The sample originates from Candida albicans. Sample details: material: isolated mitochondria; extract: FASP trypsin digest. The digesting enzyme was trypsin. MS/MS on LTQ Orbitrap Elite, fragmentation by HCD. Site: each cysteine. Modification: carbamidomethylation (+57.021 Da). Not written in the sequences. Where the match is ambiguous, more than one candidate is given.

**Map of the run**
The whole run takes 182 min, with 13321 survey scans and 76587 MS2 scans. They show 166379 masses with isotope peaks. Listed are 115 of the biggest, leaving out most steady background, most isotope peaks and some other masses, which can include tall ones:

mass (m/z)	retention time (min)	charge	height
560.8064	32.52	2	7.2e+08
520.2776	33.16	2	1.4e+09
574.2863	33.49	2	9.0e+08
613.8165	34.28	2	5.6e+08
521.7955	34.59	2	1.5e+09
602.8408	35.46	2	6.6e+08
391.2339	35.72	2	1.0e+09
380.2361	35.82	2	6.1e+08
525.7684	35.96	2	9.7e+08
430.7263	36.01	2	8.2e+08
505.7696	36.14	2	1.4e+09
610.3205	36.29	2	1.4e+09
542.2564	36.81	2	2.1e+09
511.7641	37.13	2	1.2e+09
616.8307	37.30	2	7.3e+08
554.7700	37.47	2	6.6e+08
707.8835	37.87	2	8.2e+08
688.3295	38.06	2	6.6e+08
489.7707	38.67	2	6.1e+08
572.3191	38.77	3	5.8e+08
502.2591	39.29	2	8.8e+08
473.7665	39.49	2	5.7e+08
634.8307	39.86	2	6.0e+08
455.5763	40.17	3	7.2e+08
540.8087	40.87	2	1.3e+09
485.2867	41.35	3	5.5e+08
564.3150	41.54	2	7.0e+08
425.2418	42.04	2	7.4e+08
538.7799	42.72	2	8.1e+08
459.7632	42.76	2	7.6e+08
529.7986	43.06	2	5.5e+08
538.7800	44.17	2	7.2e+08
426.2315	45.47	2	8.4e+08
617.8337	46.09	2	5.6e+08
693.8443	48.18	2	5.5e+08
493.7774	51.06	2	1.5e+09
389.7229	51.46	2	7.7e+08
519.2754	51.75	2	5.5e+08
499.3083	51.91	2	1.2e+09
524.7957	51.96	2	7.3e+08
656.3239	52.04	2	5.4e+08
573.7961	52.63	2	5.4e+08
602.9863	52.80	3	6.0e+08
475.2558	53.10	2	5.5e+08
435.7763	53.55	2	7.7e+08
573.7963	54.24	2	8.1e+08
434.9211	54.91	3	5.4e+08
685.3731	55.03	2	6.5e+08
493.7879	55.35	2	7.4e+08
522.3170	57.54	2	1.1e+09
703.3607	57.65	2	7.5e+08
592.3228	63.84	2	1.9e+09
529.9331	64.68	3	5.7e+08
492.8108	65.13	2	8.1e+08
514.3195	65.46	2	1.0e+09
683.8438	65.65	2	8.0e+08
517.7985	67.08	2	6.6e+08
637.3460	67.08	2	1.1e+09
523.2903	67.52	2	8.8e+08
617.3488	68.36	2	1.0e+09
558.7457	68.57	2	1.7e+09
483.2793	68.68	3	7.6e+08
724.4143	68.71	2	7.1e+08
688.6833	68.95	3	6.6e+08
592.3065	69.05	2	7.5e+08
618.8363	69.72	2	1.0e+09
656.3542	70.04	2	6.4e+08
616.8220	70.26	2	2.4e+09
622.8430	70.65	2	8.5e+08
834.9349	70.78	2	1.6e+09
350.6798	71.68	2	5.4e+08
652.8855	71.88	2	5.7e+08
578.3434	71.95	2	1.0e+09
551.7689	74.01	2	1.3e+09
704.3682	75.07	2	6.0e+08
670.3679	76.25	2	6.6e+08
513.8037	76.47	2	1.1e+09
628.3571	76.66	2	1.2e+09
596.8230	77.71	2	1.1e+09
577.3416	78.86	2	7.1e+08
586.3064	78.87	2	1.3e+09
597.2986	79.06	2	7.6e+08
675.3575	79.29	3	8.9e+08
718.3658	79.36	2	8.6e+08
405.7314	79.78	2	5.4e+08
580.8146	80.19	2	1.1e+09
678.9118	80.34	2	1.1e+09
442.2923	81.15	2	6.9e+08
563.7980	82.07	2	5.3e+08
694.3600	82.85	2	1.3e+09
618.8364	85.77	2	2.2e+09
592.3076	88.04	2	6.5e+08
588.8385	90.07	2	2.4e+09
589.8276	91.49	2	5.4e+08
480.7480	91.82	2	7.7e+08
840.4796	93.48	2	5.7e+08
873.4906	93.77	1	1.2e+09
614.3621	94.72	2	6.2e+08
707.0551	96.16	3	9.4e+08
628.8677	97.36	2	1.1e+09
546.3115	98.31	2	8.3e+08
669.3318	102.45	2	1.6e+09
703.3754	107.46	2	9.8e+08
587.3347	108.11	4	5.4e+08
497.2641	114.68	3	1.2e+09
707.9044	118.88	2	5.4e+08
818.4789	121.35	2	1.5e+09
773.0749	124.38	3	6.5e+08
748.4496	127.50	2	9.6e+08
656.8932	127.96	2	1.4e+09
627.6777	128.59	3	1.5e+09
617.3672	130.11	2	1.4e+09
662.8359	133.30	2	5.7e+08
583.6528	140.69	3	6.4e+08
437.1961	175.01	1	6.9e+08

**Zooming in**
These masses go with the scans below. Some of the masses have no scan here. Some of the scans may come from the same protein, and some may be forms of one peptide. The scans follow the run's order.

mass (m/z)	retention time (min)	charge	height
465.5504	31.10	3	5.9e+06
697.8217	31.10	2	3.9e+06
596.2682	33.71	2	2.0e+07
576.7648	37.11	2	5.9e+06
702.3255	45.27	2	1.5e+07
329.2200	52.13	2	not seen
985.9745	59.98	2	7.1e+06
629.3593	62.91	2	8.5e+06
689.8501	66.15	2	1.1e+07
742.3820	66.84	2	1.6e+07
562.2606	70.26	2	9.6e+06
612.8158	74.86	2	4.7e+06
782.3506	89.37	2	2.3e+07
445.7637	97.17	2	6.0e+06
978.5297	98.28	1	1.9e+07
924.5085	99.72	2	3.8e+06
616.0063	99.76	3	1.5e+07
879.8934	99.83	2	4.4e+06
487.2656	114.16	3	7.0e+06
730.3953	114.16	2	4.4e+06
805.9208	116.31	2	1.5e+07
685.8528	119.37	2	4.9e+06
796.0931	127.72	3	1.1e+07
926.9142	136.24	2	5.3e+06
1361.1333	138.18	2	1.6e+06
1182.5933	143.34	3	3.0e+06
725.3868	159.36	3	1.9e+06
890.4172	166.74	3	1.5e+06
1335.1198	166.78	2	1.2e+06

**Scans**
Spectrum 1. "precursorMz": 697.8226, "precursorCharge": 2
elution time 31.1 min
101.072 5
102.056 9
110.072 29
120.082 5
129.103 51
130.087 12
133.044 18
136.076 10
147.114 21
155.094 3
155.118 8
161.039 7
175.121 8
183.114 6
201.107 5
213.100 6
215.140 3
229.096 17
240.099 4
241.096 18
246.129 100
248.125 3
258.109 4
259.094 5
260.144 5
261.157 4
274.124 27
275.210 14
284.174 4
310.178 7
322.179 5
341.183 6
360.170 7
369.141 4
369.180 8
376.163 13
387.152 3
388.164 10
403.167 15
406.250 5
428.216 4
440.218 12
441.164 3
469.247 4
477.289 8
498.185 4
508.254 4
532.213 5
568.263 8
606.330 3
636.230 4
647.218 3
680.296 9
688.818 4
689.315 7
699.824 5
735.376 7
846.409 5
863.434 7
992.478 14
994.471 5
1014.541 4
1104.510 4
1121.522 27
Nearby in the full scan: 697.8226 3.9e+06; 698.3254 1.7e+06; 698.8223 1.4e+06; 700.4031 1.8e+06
Candidate sequences:
#1 CLEEQEEAMKK, probability 0.99
From: Deoxyhypusine synthase (CAALFM_C302180CA, A0A1D8PJD2)
Annotated peaks: 101.072: immonium Q, 102.056: immonium E, 129.103: y1-H2O, 130.087: y1-NH3, 133.044: a1, 147.114: y1, 240.099: internal EQ-H2O, 246.129: a2, 258.109: internal EQ, 259.094: internal EE, 260.144: internal MK, 274.124: b2, 275.210: y2, 369.141: internal EEQ-H2O, 387.152: internal EEQ, 403.167: b3, 406.250: y3, 477.289: y4, 532.213: b4, 606.330: y5, 688.818: p-H2O 2+, 689.315: p-NH3 2+, 735.376: y6, 846.409: y7-NH3, 863.434: y7, 992.478: y8, 1121.522: y9

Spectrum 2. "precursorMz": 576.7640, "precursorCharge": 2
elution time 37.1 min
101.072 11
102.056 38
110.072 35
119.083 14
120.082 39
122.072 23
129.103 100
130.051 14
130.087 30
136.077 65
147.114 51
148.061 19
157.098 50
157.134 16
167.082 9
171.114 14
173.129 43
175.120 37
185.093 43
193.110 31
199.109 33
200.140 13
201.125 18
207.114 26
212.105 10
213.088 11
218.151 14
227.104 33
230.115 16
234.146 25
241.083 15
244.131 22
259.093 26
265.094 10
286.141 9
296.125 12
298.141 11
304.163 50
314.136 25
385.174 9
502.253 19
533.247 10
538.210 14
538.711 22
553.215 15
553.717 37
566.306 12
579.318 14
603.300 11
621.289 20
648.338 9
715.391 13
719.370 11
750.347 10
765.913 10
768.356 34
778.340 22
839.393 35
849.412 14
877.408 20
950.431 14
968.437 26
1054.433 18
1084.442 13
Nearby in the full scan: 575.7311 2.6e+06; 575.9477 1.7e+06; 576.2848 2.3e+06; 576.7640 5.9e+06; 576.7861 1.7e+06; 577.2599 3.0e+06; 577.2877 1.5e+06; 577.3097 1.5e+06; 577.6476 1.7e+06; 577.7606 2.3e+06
Candidate sequences:
#1 SPEAFTTDER, probability 0.99
From: Importin N-terminal domain-containing protein (CAALFM_C700340CA, A0A1D8PQJ7)
Annotated peaks: 102.056: immonium E, 120.082: immonium F, 157.098: a2, 167.082: b2-H2O, 175.120: y1, 185.093: b2, 286.141: a3, 296.125: b3-H2O, 298.141: internal PEA, 304.163: y2, 314.136: b3, 385.174: b4, 533.247: y9 2+, 621.289: y5, 750.347: y6-H2O, 768.356: y6, 839.393: y7, 950.431: y8-H2O, 968.437: y8

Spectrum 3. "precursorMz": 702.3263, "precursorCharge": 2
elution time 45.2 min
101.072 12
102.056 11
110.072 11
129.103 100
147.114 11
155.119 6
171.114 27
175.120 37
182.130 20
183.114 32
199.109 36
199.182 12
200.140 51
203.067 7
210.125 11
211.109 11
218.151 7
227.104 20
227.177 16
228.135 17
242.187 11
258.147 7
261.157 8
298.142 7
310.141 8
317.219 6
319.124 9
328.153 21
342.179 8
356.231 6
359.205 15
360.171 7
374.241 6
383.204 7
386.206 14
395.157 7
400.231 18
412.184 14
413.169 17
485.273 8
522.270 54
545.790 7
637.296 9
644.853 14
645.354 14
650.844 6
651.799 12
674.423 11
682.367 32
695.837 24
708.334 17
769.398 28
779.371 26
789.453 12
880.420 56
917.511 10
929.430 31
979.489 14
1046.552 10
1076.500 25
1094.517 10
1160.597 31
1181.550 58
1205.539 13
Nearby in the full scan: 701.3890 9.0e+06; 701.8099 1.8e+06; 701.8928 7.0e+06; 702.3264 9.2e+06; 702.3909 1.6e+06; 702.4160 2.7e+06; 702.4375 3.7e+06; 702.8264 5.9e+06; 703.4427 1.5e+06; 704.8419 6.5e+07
Candidate sequences:
#1 TPEFCSPNAPQR, probability 0.99
From: Sphingolipid transporter (NCR1, A0A1D8PFW9)
Annotated peaks: 101.072: immonium Q, 102.056: immonium E, 171.114: a2, 175.120: y1, 199.109: b2, 310.141: b3-H2O, 328.153: b3, 383.204: y3-NH3, 400.231: y3, 651.799: y11 2+, 682.367: y6, 769.398: y7, 929.430: y8, 1076.500: y9, 1205.539: y10
Likely co-fragmented peptide: IKNEQDATLTLR (2+, m/z 701.39): 242.187: b2, 356.231: b3, 485.273: b4, 674.423: y6, 789.453: y7, 917.511: y8, 1046.552: y9, 1160.597: y10

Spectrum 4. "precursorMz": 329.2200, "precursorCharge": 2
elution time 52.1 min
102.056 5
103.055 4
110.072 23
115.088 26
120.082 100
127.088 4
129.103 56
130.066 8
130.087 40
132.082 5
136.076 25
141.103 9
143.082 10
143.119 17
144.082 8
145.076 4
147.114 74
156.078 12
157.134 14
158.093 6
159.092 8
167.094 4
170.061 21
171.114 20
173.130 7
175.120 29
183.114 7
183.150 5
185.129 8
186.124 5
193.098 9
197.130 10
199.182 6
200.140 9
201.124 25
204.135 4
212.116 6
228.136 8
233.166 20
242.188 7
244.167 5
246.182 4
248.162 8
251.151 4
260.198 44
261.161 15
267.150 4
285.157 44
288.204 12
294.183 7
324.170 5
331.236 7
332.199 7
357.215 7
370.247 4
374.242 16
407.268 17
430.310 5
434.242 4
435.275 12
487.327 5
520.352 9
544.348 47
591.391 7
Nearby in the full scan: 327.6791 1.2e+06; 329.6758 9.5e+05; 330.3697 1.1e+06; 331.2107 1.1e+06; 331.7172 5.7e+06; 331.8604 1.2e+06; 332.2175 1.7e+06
Candidate sequences:
#1 LGGGLIK, probability 0.98
From: Deoxyhypusine synthase (CAALFM_C302180CA, A0A1D8PJD2)
Annotated peaks: 129.103: y1-H2O, 130.087: y1-NH3, 143.119: a2, 147.114: y1, 171.114: b2, 200.140: a3, 228.136: b3, 242.188: y2-H2O, 244.167: y5 2+, 260.198: y2, 267.150: b4-H2O, 285.157: b4, 487.327: y5, 544.348: y6

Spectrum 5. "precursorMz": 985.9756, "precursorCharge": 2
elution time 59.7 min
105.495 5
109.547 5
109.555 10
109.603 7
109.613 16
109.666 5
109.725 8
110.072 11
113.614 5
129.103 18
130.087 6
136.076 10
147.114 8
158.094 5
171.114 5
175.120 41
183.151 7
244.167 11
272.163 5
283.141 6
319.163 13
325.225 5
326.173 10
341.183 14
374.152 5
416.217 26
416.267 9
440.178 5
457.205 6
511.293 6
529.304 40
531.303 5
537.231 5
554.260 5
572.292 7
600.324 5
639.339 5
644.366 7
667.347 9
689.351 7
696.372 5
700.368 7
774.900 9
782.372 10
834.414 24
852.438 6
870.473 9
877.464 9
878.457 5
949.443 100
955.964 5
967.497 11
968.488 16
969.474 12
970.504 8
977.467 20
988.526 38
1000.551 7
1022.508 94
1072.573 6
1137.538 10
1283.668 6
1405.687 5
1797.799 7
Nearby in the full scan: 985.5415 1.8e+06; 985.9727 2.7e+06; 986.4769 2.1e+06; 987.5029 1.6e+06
Candidate sequences: no reliable match

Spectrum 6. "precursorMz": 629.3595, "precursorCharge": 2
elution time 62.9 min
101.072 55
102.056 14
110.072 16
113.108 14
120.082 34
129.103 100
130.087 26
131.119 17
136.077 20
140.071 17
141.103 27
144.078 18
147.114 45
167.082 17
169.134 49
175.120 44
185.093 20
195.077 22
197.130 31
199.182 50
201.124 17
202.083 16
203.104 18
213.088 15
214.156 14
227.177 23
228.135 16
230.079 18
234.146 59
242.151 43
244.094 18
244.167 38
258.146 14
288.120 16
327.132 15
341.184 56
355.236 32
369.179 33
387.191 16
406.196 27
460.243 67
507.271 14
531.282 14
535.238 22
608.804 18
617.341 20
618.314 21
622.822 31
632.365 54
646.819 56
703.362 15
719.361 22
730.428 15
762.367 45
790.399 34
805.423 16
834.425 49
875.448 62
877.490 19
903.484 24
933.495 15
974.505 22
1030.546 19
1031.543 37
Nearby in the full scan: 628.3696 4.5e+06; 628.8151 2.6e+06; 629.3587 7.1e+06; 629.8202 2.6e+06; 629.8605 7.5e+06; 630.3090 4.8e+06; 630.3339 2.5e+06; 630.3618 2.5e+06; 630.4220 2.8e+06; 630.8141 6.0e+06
Candidate sequences:
#1 LLQLATSAPESK, probability 0.99
From: Importin N-terminal domain-containing protein (CAALFM_C700340CA, A0A1D8PQJ7)
Annotated peaks: 101.072: immonium Q, 102.056: immonium E, 129.103: y1-H2O, 130.087: y1-NH3, 147.114: y1, 199.182: a2, 227.177: b2, 234.146: y2, 355.236: b3, 387.191: y8-NH3 2+, 460.243: y4, 507.271: y10-H2O 2+, 531.282: y5, 618.314: y6, 719.361: y7, 790.399: y8, 903.484: y9, 1031.543: y10
Likely co-fragmented peptide: NDPVSAAESIEK (2+, m/z 630.31): 230.079: b2, 327.132: b3, 834.425: y8, 933.495: y9, 1030.546: y10

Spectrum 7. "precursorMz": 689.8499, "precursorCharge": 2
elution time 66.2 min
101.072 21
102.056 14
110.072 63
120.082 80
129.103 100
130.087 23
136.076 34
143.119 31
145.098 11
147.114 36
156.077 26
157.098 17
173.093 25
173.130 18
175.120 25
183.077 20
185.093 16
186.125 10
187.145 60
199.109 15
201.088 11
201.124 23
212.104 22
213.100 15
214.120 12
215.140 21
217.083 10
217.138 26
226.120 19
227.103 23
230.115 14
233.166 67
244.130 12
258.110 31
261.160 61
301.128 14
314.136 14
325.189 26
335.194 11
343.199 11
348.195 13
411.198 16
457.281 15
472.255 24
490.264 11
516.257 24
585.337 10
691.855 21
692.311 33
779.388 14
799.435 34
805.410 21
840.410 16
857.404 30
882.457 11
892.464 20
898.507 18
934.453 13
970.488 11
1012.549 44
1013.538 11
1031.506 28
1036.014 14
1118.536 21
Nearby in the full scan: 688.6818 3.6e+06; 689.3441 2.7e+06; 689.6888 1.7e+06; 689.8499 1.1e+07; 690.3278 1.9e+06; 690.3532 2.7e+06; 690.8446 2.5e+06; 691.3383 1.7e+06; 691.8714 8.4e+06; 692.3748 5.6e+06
Candidate sequences:
#1 FLSPELSDSAANK, probability 0.99
From: Importin N-terminal domain-containing protein (CAALFM_C700340CA, A0A1D8PQJ7)
Annotated peaks: 102.056: immonium E, 120.082: immonium F, 129.103: y1-H2O, 130.087: y1-NH3, 147.114: y1, 212.104: internal SAA-H2O, 230.115: internal SAA, 233.166: a2, 244.130: y2-NH3, 261.160: b2, 314.136: internal SPE, 348.195: b3, 472.255: y5-H2O, 490.264: y5, 516.257: y10 2+, 805.410: y8, 934.453: y9, 1031.506: y10, 1118.536: b11

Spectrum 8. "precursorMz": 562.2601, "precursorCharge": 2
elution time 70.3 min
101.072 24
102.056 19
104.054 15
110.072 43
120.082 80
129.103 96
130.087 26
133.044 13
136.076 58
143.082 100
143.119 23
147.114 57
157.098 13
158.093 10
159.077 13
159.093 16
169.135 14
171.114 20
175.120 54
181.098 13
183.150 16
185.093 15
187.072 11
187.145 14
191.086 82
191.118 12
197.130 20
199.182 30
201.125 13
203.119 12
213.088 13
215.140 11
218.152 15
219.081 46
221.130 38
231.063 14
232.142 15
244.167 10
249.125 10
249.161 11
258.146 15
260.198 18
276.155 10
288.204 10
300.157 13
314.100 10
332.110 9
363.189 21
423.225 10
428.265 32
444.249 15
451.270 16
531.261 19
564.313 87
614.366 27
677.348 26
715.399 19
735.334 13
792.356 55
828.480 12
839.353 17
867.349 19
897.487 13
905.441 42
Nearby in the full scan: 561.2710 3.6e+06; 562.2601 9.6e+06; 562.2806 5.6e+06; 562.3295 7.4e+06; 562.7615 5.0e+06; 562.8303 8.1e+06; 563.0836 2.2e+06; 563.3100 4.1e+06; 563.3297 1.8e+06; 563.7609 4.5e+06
Candidate sequences:
#1 SMLGGWESEK, probability 0.99
From: Altered inheritance of mitochondria protein 11 (AIM11, Q59LP6)
Annotated peaks: 102.056: immonium E, 104.054: immonium M, 129.103: y1-H2O, 130.087: y1-NH3, 147.114: y1, 159.093: immonium W, 191.086: a2, 219.081: b2, 258.146: y2-H2O, 276.155: y2, 363.189: y3, 735.334: y6, 792.356: y7, 905.441: y8

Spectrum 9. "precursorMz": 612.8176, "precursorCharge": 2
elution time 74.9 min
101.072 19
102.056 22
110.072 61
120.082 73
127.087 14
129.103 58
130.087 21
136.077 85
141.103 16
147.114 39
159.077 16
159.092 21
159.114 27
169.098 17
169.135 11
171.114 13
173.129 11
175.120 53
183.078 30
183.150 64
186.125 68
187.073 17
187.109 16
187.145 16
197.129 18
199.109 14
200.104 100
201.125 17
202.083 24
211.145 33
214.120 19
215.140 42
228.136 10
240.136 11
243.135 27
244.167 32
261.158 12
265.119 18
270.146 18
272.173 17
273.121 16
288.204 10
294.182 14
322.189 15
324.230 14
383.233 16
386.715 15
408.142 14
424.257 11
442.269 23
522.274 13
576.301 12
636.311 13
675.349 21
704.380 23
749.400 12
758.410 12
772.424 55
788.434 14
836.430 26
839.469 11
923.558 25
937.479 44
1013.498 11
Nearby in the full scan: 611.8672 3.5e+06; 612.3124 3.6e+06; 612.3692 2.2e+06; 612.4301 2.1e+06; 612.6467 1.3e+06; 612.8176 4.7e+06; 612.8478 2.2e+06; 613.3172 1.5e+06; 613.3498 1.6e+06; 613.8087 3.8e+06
Candidate sequences:
#1 SSITSLNAEFR, probability 0.99
From: Sphingolipid transporter (NCR1, A0A1D8PFW9)
Annotated peaks: 102.056: immonium E, 120.082: immonium F, 175.120: y1, 270.146: b3-H2O, 322.189: y2, 522.274: y4, 636.311: y5, 749.400: y6, 836.430: y7, 937.479: y8

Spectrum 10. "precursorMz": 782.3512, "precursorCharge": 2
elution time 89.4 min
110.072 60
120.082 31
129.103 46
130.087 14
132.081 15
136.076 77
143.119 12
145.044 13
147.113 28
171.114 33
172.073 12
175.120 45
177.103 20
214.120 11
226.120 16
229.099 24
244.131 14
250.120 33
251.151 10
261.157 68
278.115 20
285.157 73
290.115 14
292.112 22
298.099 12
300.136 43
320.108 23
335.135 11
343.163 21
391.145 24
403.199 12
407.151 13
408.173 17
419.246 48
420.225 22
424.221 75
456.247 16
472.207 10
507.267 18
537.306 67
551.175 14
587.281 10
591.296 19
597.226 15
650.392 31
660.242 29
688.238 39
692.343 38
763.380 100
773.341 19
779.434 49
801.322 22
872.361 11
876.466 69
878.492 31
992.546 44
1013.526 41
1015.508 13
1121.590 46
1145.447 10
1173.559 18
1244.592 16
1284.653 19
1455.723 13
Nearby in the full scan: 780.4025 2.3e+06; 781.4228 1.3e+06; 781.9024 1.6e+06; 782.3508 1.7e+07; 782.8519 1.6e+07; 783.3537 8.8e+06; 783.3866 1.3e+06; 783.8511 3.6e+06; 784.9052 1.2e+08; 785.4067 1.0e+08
Candidate sequences: unassigned

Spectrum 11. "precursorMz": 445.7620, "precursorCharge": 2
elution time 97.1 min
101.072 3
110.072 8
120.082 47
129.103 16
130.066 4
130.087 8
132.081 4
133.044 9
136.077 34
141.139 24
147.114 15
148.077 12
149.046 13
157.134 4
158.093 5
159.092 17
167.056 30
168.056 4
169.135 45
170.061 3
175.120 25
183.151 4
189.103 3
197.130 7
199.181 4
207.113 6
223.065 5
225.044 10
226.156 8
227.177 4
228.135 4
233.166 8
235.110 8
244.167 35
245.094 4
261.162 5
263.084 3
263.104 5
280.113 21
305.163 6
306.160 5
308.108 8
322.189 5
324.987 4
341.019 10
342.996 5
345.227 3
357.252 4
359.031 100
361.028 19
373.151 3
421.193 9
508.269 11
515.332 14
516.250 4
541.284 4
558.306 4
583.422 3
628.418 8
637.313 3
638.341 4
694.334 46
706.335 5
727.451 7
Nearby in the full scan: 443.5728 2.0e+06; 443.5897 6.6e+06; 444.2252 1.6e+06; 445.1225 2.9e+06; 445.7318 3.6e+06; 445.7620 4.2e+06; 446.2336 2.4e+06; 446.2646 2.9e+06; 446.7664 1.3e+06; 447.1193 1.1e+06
Candidate sequences:
#1 CFLLLPK, probability 0.90
From: Importin N-terminal domain-containing protein (CAALFM_C700340CA, A0A1D8PQJ7)
Annotated peaks: 120.082: immonium F, 129.103: y1-H2O, 130.087: y1-NH3, 133.044: a1, 147.114: y1, 226.156: y2-H2O, 244.167: y2, 280.113: a2, 308.108: b2, 357.252: y3, 421.193: b3, 583.422: y5

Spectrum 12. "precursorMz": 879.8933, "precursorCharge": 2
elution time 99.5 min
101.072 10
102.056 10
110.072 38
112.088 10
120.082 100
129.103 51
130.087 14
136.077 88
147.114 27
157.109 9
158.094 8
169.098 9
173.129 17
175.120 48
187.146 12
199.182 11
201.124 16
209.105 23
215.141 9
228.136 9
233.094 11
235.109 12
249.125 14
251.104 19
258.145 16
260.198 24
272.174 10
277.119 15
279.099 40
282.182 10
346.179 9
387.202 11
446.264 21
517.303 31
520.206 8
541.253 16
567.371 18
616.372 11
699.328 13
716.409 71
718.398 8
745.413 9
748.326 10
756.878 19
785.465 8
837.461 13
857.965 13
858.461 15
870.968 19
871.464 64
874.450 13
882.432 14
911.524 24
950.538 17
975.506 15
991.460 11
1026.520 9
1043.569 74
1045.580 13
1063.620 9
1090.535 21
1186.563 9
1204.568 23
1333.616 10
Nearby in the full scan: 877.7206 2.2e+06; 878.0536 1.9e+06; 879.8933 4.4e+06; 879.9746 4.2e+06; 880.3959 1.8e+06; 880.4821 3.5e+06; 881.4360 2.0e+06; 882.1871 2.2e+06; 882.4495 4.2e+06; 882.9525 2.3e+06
Candidate sequences:
#1 YDFENDTEEVAGELK, probability 0.99
From: Altered inheritance of mitochondria protein 11 (AIM11, Q59LP6)
Annotated peaks: 102.056: immonium E, 120.082: immonium F, 129.103: y1-H2O, 130.087: y1-NH3, 136.077: immonium Y, 147.114: y1, 228.136: internal VAG, 251.104: a2, 260.198: y2, 279.099: b2, 446.264: y4, 517.303: y5, 616.372: y6, 745.413: y7, 874.450: y8, 975.506: y9, 1090.535: y10, 1186.563: y11-H2O, 1204.568: y11, 1333.616: y12

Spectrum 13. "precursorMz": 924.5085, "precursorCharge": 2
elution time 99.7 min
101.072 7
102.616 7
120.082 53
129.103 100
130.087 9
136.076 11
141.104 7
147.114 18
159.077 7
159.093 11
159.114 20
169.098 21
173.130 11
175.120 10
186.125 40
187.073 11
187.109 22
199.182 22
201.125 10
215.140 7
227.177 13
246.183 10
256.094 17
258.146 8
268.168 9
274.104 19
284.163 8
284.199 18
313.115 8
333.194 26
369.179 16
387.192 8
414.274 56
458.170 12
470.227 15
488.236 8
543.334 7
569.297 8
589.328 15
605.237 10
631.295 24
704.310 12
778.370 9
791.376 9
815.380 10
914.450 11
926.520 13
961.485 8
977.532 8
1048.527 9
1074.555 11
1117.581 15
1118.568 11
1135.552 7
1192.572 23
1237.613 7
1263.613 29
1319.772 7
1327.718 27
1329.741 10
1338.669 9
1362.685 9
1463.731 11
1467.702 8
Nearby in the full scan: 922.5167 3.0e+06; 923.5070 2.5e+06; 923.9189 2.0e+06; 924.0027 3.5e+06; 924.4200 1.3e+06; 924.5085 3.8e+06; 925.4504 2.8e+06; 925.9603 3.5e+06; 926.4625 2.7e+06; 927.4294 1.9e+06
Candidate sequences:
#1 SVFGKPLPCAEFVPAVK at M+2, probability 0.90
From: Sphingolipid transporter (NCR1, A0A1D8PFW9)
Annotated peaks: 120.082: immonium F, 129.103: y1-H2O, 130.087: y1-NH3, 147.114: y1, 159.114: a2, 169.098: b2-H2O, 187.109: b2, 246.183: y2, 268.168: internal VPA, 333.194: internal FGK, 414.274: y4, 704.310: internal PCAEFV, 1117.581: y10, 1327.718: y12

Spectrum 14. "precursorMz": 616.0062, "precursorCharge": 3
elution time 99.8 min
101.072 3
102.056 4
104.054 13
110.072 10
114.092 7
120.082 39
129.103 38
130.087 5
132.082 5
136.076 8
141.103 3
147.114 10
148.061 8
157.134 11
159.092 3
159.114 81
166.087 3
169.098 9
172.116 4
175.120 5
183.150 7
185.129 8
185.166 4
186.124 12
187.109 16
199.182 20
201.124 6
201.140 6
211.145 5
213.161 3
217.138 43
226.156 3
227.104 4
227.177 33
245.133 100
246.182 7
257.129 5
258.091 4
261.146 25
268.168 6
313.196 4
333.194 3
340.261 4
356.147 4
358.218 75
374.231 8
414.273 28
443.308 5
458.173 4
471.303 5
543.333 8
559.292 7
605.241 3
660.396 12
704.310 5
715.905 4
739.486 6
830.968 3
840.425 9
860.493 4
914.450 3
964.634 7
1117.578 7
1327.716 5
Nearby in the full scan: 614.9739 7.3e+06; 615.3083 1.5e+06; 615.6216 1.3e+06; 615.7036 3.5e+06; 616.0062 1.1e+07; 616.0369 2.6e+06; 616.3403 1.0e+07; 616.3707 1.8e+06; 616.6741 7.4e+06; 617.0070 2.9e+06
Candidate sequences:
#1 SVFGKPLPCAEFVPAVK, probability 0.99
From: Sphingolipid transporter (NCR1, A0A1D8PFW9)
Annotated peaks: 102.056: immonium E, 120.082: immonium F, 129.103: y1-H2O, 130.087: y1-NH3, 147.114: y1, 159.114: y3 2+, 169.098: b2-H2O, 187.109: b2, 246.182: y2, 268.168: internal VPA, 333.194: internal FGK, 414.273: y4, 458.173: internal PCAE, 559.292: y10 2+, 605.241: internal PCAEF, 704.310: internal PCAEFV, 860.493: y8, 1117.578: y10, 1327.716: y12

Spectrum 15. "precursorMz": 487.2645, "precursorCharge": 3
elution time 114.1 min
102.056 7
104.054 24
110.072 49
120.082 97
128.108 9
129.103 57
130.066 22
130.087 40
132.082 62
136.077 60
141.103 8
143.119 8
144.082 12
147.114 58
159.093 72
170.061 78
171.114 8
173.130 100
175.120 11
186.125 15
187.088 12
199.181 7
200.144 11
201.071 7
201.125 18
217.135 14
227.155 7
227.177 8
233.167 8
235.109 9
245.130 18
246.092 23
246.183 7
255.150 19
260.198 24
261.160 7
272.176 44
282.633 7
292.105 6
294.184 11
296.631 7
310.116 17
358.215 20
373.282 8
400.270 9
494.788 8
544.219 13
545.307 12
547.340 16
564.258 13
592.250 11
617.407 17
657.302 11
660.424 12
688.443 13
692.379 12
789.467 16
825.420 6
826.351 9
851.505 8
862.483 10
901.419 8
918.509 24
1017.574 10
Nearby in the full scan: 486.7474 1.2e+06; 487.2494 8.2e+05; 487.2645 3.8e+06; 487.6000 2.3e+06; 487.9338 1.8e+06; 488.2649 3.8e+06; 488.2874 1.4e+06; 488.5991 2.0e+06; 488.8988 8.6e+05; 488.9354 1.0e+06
Candidate sequences:
#1 WIGDHYAPFLLK, probability 0.99
From: Sphingolipid transporter (NCR1, A0A1D8PFW9)
Annotated peaks: 110.072: immonium H, 120.082: immonium F, 129.103: y1-H2O, 130.087: y1-NH3, 136.077: immonium Y, 147.114: y1, 159.093: immonium W, 260.198: y2, 272.176: a2, 310.116: internal GDH, 358.215: internal PFL, 373.282: y3, 494.788: y8 2+, 617.407: y5, 688.443: y6, 851.505: y7

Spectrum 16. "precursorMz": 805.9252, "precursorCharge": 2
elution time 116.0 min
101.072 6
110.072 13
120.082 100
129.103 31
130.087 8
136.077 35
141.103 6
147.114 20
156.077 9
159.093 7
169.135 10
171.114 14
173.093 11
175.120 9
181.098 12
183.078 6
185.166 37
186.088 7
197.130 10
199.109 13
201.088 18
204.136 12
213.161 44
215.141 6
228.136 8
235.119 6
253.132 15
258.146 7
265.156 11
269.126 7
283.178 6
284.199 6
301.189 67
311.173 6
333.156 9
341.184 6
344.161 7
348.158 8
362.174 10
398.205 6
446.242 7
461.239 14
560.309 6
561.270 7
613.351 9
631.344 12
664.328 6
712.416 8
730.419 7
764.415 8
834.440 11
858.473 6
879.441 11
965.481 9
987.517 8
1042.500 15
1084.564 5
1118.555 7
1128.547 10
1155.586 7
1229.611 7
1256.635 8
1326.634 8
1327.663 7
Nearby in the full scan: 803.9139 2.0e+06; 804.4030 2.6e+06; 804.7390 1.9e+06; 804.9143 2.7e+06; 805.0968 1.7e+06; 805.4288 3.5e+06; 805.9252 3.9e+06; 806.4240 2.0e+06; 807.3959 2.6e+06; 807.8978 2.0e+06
Candidate sequences:
#1 VLAPTYMGDFTLPGK at M+1, probability 0.99
From: Deoxyhypusine synthase (CAALFM_C302180CA, A0A1D8PJD2)
Annotated peaks: 120.082: immonium F, 129.103: y1-H2O, 130.087: y1-NH3, 136.077: immonium Y, 147.114: y1, 171.114: internal PT-CO, 181.098: internal PT-H2O, 185.166: a2, 197.130: internal TL-H2O, 199.109: internal PT, 204.136: y2, 213.161: b2, 215.141: internal TL, 283.178: y3-H2O, 284.199: b3, 301.189: y3, 344.161: internal PTY-H2O, 362.174: internal PTY, 834.440: y8, 965.481: y9, 1128.547: y10

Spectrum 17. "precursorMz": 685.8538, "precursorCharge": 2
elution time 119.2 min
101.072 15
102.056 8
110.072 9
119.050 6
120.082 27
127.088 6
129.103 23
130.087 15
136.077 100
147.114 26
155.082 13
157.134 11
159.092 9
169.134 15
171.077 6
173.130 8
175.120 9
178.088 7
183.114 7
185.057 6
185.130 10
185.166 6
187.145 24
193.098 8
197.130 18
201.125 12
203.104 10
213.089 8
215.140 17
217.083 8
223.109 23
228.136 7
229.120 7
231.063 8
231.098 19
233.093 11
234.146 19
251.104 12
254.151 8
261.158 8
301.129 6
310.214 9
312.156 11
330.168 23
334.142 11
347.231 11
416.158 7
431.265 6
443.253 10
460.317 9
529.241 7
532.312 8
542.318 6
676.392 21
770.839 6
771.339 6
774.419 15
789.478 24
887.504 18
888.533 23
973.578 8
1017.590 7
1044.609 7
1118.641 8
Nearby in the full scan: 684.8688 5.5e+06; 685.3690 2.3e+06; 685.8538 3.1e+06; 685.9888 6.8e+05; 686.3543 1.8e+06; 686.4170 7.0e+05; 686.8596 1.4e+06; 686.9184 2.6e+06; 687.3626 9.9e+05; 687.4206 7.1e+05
Candidate sequences:
#1 DDGPVLNWDIVK, probability 0.90
From: Sphingolipid transporter (NCR1, A0A1D8PFW9)
Annotated peaks: 129.103: y1-H2O, 130.087: y1-NH3, 147.114: y1, 159.092: immonium W, 231.063: b2, 542.318: y9 2+, 774.419: y6, 887.504: y7
Likely co-fragmented peptide: YSTEVLSELLSK (2+, m/z 684.87): 234.146: y2, 251.104: b2, 347.231: y3, 460.317: y4, 676.392: y6, 789.478: y7, 1017.590: y9, 1118.641: y10

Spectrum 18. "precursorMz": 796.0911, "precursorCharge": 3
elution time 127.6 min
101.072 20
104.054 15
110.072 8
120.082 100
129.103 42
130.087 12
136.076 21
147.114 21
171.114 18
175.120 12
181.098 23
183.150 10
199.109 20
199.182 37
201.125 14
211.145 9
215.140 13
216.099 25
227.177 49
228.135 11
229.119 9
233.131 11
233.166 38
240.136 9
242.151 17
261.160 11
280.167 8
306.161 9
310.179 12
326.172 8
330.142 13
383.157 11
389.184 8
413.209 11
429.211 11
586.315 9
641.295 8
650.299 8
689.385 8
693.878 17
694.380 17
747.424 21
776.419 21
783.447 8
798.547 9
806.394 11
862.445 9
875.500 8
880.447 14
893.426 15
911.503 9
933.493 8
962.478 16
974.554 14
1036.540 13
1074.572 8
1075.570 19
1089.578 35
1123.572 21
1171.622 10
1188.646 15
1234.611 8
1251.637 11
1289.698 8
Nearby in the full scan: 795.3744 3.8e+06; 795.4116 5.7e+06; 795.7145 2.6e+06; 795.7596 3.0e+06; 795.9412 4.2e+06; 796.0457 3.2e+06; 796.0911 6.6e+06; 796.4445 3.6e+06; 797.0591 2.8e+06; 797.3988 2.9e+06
Candidate sequences:
#1 FLGDEKPLLGGSPYQINFVYK at M+1, probability 0.90
From: Sphingolipid transporter (NCR1, A0A1D8PFW9)
Annotated peaks: 101.072: immonium Q, 120.082: immonium F, 129.103: y1-H2O, 130.087: y1-NH3, 136.076: immonium Y, 147.114: y1, 228.135: internal LGG, 233.166: a2, 261.160: b2, 310.179: y2, 389.184: internal PYQ, 586.315: y9 2+, 783.447: y6, 911.503: y7, 1074.572: y8, 1075.570: y8 M+1, 1171.622: y9

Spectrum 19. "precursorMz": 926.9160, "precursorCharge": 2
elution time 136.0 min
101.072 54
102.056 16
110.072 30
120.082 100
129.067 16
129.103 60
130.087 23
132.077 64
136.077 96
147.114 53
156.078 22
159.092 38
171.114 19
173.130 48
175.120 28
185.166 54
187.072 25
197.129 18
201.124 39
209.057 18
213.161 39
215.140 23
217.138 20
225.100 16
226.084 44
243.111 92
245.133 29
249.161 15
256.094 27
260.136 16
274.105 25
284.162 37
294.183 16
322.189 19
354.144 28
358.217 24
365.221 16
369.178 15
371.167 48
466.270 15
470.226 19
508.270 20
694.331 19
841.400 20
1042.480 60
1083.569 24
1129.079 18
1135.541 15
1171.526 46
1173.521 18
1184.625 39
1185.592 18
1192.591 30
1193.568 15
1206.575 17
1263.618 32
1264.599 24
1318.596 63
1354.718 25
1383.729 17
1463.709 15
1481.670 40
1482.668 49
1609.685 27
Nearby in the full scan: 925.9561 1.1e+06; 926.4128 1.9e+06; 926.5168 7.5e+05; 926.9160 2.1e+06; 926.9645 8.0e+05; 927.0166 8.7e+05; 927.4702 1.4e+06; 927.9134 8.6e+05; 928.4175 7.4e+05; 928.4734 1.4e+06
Candidate sequences:
#1 NQQYFESNFGEWFR at M+1, probability 0.99
From: Sphingolipid transporter (NCR1, A0A1D8PFW9)
Annotated peaks: 101.072: immonium Q, 102.056: immonium E, 120.082: immonium F, 136.077: immonium Y, 159.092: immonium W, 175.120: y1, 225.100: b2-H2O, 226.084: b2-NH3, 243.111: b2, 322.189: y2, 354.144: b3-NH3, 371.167: b3, 508.270: y3, 694.331: y5, 841.400: y6, 1042.480: y8, 1171.526: y9, 1318.596: y10, 1481.670: y11, 1482.668: y11 M+1

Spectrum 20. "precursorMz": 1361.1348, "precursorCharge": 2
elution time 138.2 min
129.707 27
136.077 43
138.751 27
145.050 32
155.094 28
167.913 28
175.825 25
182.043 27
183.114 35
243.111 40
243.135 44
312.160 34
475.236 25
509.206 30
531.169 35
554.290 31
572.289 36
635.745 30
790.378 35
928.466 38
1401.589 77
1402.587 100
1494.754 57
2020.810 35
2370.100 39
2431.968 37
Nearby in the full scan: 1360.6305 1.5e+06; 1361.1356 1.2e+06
Candidate sequences:
#1 EIVTEINQYVEPGMANQFFDSCK at M+2, probability 0.50
#2 EIVTEIN(+0.98)QYVEPGMANQFFDSCK at M+1, probability 0.05
From: Sphingolipid transporter (NCR1, A0A1D8PFW9), if the peptide is right
Annotated peaks for the first candidate: 136.077: immonium Y, 243.135: b2, 509.206: y4, 554.290: b5-H2O, 572.289: b5, 1401.589: y12, 1402.587: y12 M+1

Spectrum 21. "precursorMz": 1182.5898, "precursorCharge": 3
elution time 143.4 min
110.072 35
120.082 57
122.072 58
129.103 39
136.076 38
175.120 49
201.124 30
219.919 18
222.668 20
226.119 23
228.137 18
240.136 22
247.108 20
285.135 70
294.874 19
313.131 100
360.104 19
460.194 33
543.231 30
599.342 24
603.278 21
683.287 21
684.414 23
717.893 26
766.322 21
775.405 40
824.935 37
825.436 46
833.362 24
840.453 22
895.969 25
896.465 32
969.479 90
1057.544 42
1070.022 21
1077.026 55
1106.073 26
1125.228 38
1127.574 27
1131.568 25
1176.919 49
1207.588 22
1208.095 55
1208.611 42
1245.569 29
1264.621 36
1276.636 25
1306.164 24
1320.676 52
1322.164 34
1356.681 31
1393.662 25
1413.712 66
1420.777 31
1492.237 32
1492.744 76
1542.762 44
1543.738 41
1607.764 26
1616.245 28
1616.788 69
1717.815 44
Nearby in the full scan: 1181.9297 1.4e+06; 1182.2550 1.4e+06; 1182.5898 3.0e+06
Candidate sequences: unknown

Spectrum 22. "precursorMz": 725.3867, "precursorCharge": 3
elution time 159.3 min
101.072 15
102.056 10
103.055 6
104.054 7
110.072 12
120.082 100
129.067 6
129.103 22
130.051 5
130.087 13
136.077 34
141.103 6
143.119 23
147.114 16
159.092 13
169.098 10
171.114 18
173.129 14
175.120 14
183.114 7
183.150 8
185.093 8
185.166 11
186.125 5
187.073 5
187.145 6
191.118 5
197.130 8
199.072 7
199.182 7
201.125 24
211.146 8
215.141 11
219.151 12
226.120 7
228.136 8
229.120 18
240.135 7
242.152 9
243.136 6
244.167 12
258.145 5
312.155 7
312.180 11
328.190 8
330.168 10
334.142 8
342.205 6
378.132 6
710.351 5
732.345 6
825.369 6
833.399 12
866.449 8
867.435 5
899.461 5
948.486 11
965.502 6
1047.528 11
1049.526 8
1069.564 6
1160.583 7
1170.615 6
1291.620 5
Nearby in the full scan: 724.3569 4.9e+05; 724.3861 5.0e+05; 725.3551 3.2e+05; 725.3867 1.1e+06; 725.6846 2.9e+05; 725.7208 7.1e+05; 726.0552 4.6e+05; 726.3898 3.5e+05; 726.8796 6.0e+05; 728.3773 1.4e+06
Candidate sequences:
#1 (+42.01)-SSLIDLVLNQTSSDNEIRK, probability 0.90
From: Importin N-terminal domain-containing protein (CAALFM_C700340CA, A0A1D8PQJ7)
Annotated peaks: 101.072: immonium Q, 102.056: a1, 129.103: y1-H2O, 130.051: b1, 130.087: y1-NH3, 147.114: y1, 199.072: b2-H2O, 312.155: b3-H2O, 330.168: b3, 866.449: y15 2+, 948.486: y8, 1049.526: y9, 1291.620: y11

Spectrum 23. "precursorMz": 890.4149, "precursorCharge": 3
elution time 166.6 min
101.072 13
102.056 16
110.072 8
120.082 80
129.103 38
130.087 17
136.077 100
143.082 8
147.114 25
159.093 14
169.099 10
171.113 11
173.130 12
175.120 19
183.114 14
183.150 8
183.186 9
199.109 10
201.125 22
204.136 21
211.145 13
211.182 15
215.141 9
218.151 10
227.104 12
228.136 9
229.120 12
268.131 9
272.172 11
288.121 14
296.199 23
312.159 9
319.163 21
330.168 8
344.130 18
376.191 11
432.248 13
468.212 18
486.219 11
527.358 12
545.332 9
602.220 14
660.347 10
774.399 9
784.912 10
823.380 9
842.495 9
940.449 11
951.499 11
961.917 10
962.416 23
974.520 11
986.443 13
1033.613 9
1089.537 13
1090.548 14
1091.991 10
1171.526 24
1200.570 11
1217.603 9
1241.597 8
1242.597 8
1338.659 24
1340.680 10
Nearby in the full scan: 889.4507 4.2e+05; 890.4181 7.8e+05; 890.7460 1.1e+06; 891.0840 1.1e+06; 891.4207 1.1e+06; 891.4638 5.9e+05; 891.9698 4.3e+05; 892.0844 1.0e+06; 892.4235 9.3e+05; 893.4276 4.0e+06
Candidate sequences:
#1 LSEAPMDEESSYIQDSLNDILDGK, probability 0.99
From: Altered inheritance of mitochondria protein 11 (AIM11, Q59LP6)
Annotated peaks: 101.072: immonium Q, 102.056: immonium E, 129.103: y1-H2O, 130.087: y1-NH3, 136.077: immonium Y, 147.114: y1, 173.130: a2, 183.114: b2-H2O, 201.125: b2, 204.136: y2, 288.121: internal SEA, 312.159: b3-H2O, 319.163: y3, 330.168: b3, 344.130: internal PMD, 432.248: y4, 545.332: y5, 602.220: internal PMDEE, 774.399: y7, 974.520: y9, 1089.537: y10, 1090.548: y10 M+1, 1200.570: y11-NH3, 1217.603: y11

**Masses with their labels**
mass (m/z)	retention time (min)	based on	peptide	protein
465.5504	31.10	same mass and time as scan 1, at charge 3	CLEEQEEAMKK	Deoxyhypusine synthase (A0A1D8PJD2)
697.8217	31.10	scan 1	CLEEQEEAMKK	Deoxyhypusine synthase (A0A1D8PJD2)
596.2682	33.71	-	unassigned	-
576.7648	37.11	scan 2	SPEAFTTDER	Importin N-terminal domain-containing protein (A0A1D8PQJ7)
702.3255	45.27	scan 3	TPEFCSPNAPQR	NCR1
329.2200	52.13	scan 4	LGGGLIK	Deoxyhypusine synthase (A0A1D8PJD2)
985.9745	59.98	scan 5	unassigned	-
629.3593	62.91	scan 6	LLQLATSAPESK	Importin N-terminal domain-containing protein (A0A1D8PQJ7)
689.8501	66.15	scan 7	FLSPELSDSAANK	Importin N-terminal domain-containing protein (A0A1D8PQJ7)
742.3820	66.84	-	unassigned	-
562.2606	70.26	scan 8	SMLGGWESEK	AIM11
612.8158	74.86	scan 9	SSITSLNAEFR	NCR1
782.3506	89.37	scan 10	unassigned	-
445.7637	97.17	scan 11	CFLLLPK	Importin N-terminal domain-containing protein (A0A1D8PQJ7)
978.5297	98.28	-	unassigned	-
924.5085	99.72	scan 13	SVFGKPLPCAEFVPAVK at M+2	NCR1
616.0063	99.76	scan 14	SVFGKPLPCAEFVPAVK	NCR1
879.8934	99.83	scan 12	YDFENDTEEVAGELK	AIM11
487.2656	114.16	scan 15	WIGDHYAPFLLK	NCR1
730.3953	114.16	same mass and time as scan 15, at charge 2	WIGDHYAPFLLK	NCR1
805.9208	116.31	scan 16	VLAPTYMGDFTLPGK at M+1	Deoxyhypusine synthase (A0A1D8PJD2)
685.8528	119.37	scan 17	DDGPVLNWDIVK	NCR1
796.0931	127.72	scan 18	FLGDEKPLLGGSPYQINFVYK at M+1	NCR1
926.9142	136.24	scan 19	NQQYFESNFGEWFR at M+1	NCR1
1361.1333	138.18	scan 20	EIVTEINQYVEPGMANQFFDSCK at M+2 (uncertain)	NCR1, if the peptide is right
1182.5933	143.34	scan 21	unassigned	-
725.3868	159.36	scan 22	(+42.01)-SSLIDLVLNQTSSDNEIRK	Importin N-terminal domain-containing protein (A0A1D8PQJ7)
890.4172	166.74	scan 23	LSEAPMDEESSYIQDSLNDILDGK	AIM11
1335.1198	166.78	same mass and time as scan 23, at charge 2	LSEAPMDEESSYIQDSLNDILDGK	AIM11

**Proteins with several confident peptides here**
- Scans 1, 4 and 16: 3 peptides of Deoxyhypusine synthase (CAALFM_C302180CA, A0A1D8PJD2). These scans cover residues 144-158, 192-202 and 298-304 of its 379 residues.
- Scans 2, 6, 7, 11 and 22: 5 peptides of Importin N-terminal domain-containing protein (CAALFM_C700340CA, A0A1D8PQJ7). These scans cover residues 2-20, 94-105, 208-217, 451-457 and 706-718 of its 971 residues.
- Scans 3, 9, 13, 14, 15, 17, 18 and 19: 7 peptides of Sphingolipid transporter (NCR1, A0A1D8PFW9). These scans cover residues 49-65, 197-217, 397-410, 420-431, 792-803, 941-952 and 1179-1189 of its 1256 residues. Scan 20 may belong here too.
- Scans 8, 12 and 23: 3 peptides of Altered inheritance of mitochondria protein 11 (AIM11, Q59LP6). These scans cover residues 114-123 and 125-163 of its 165 residues.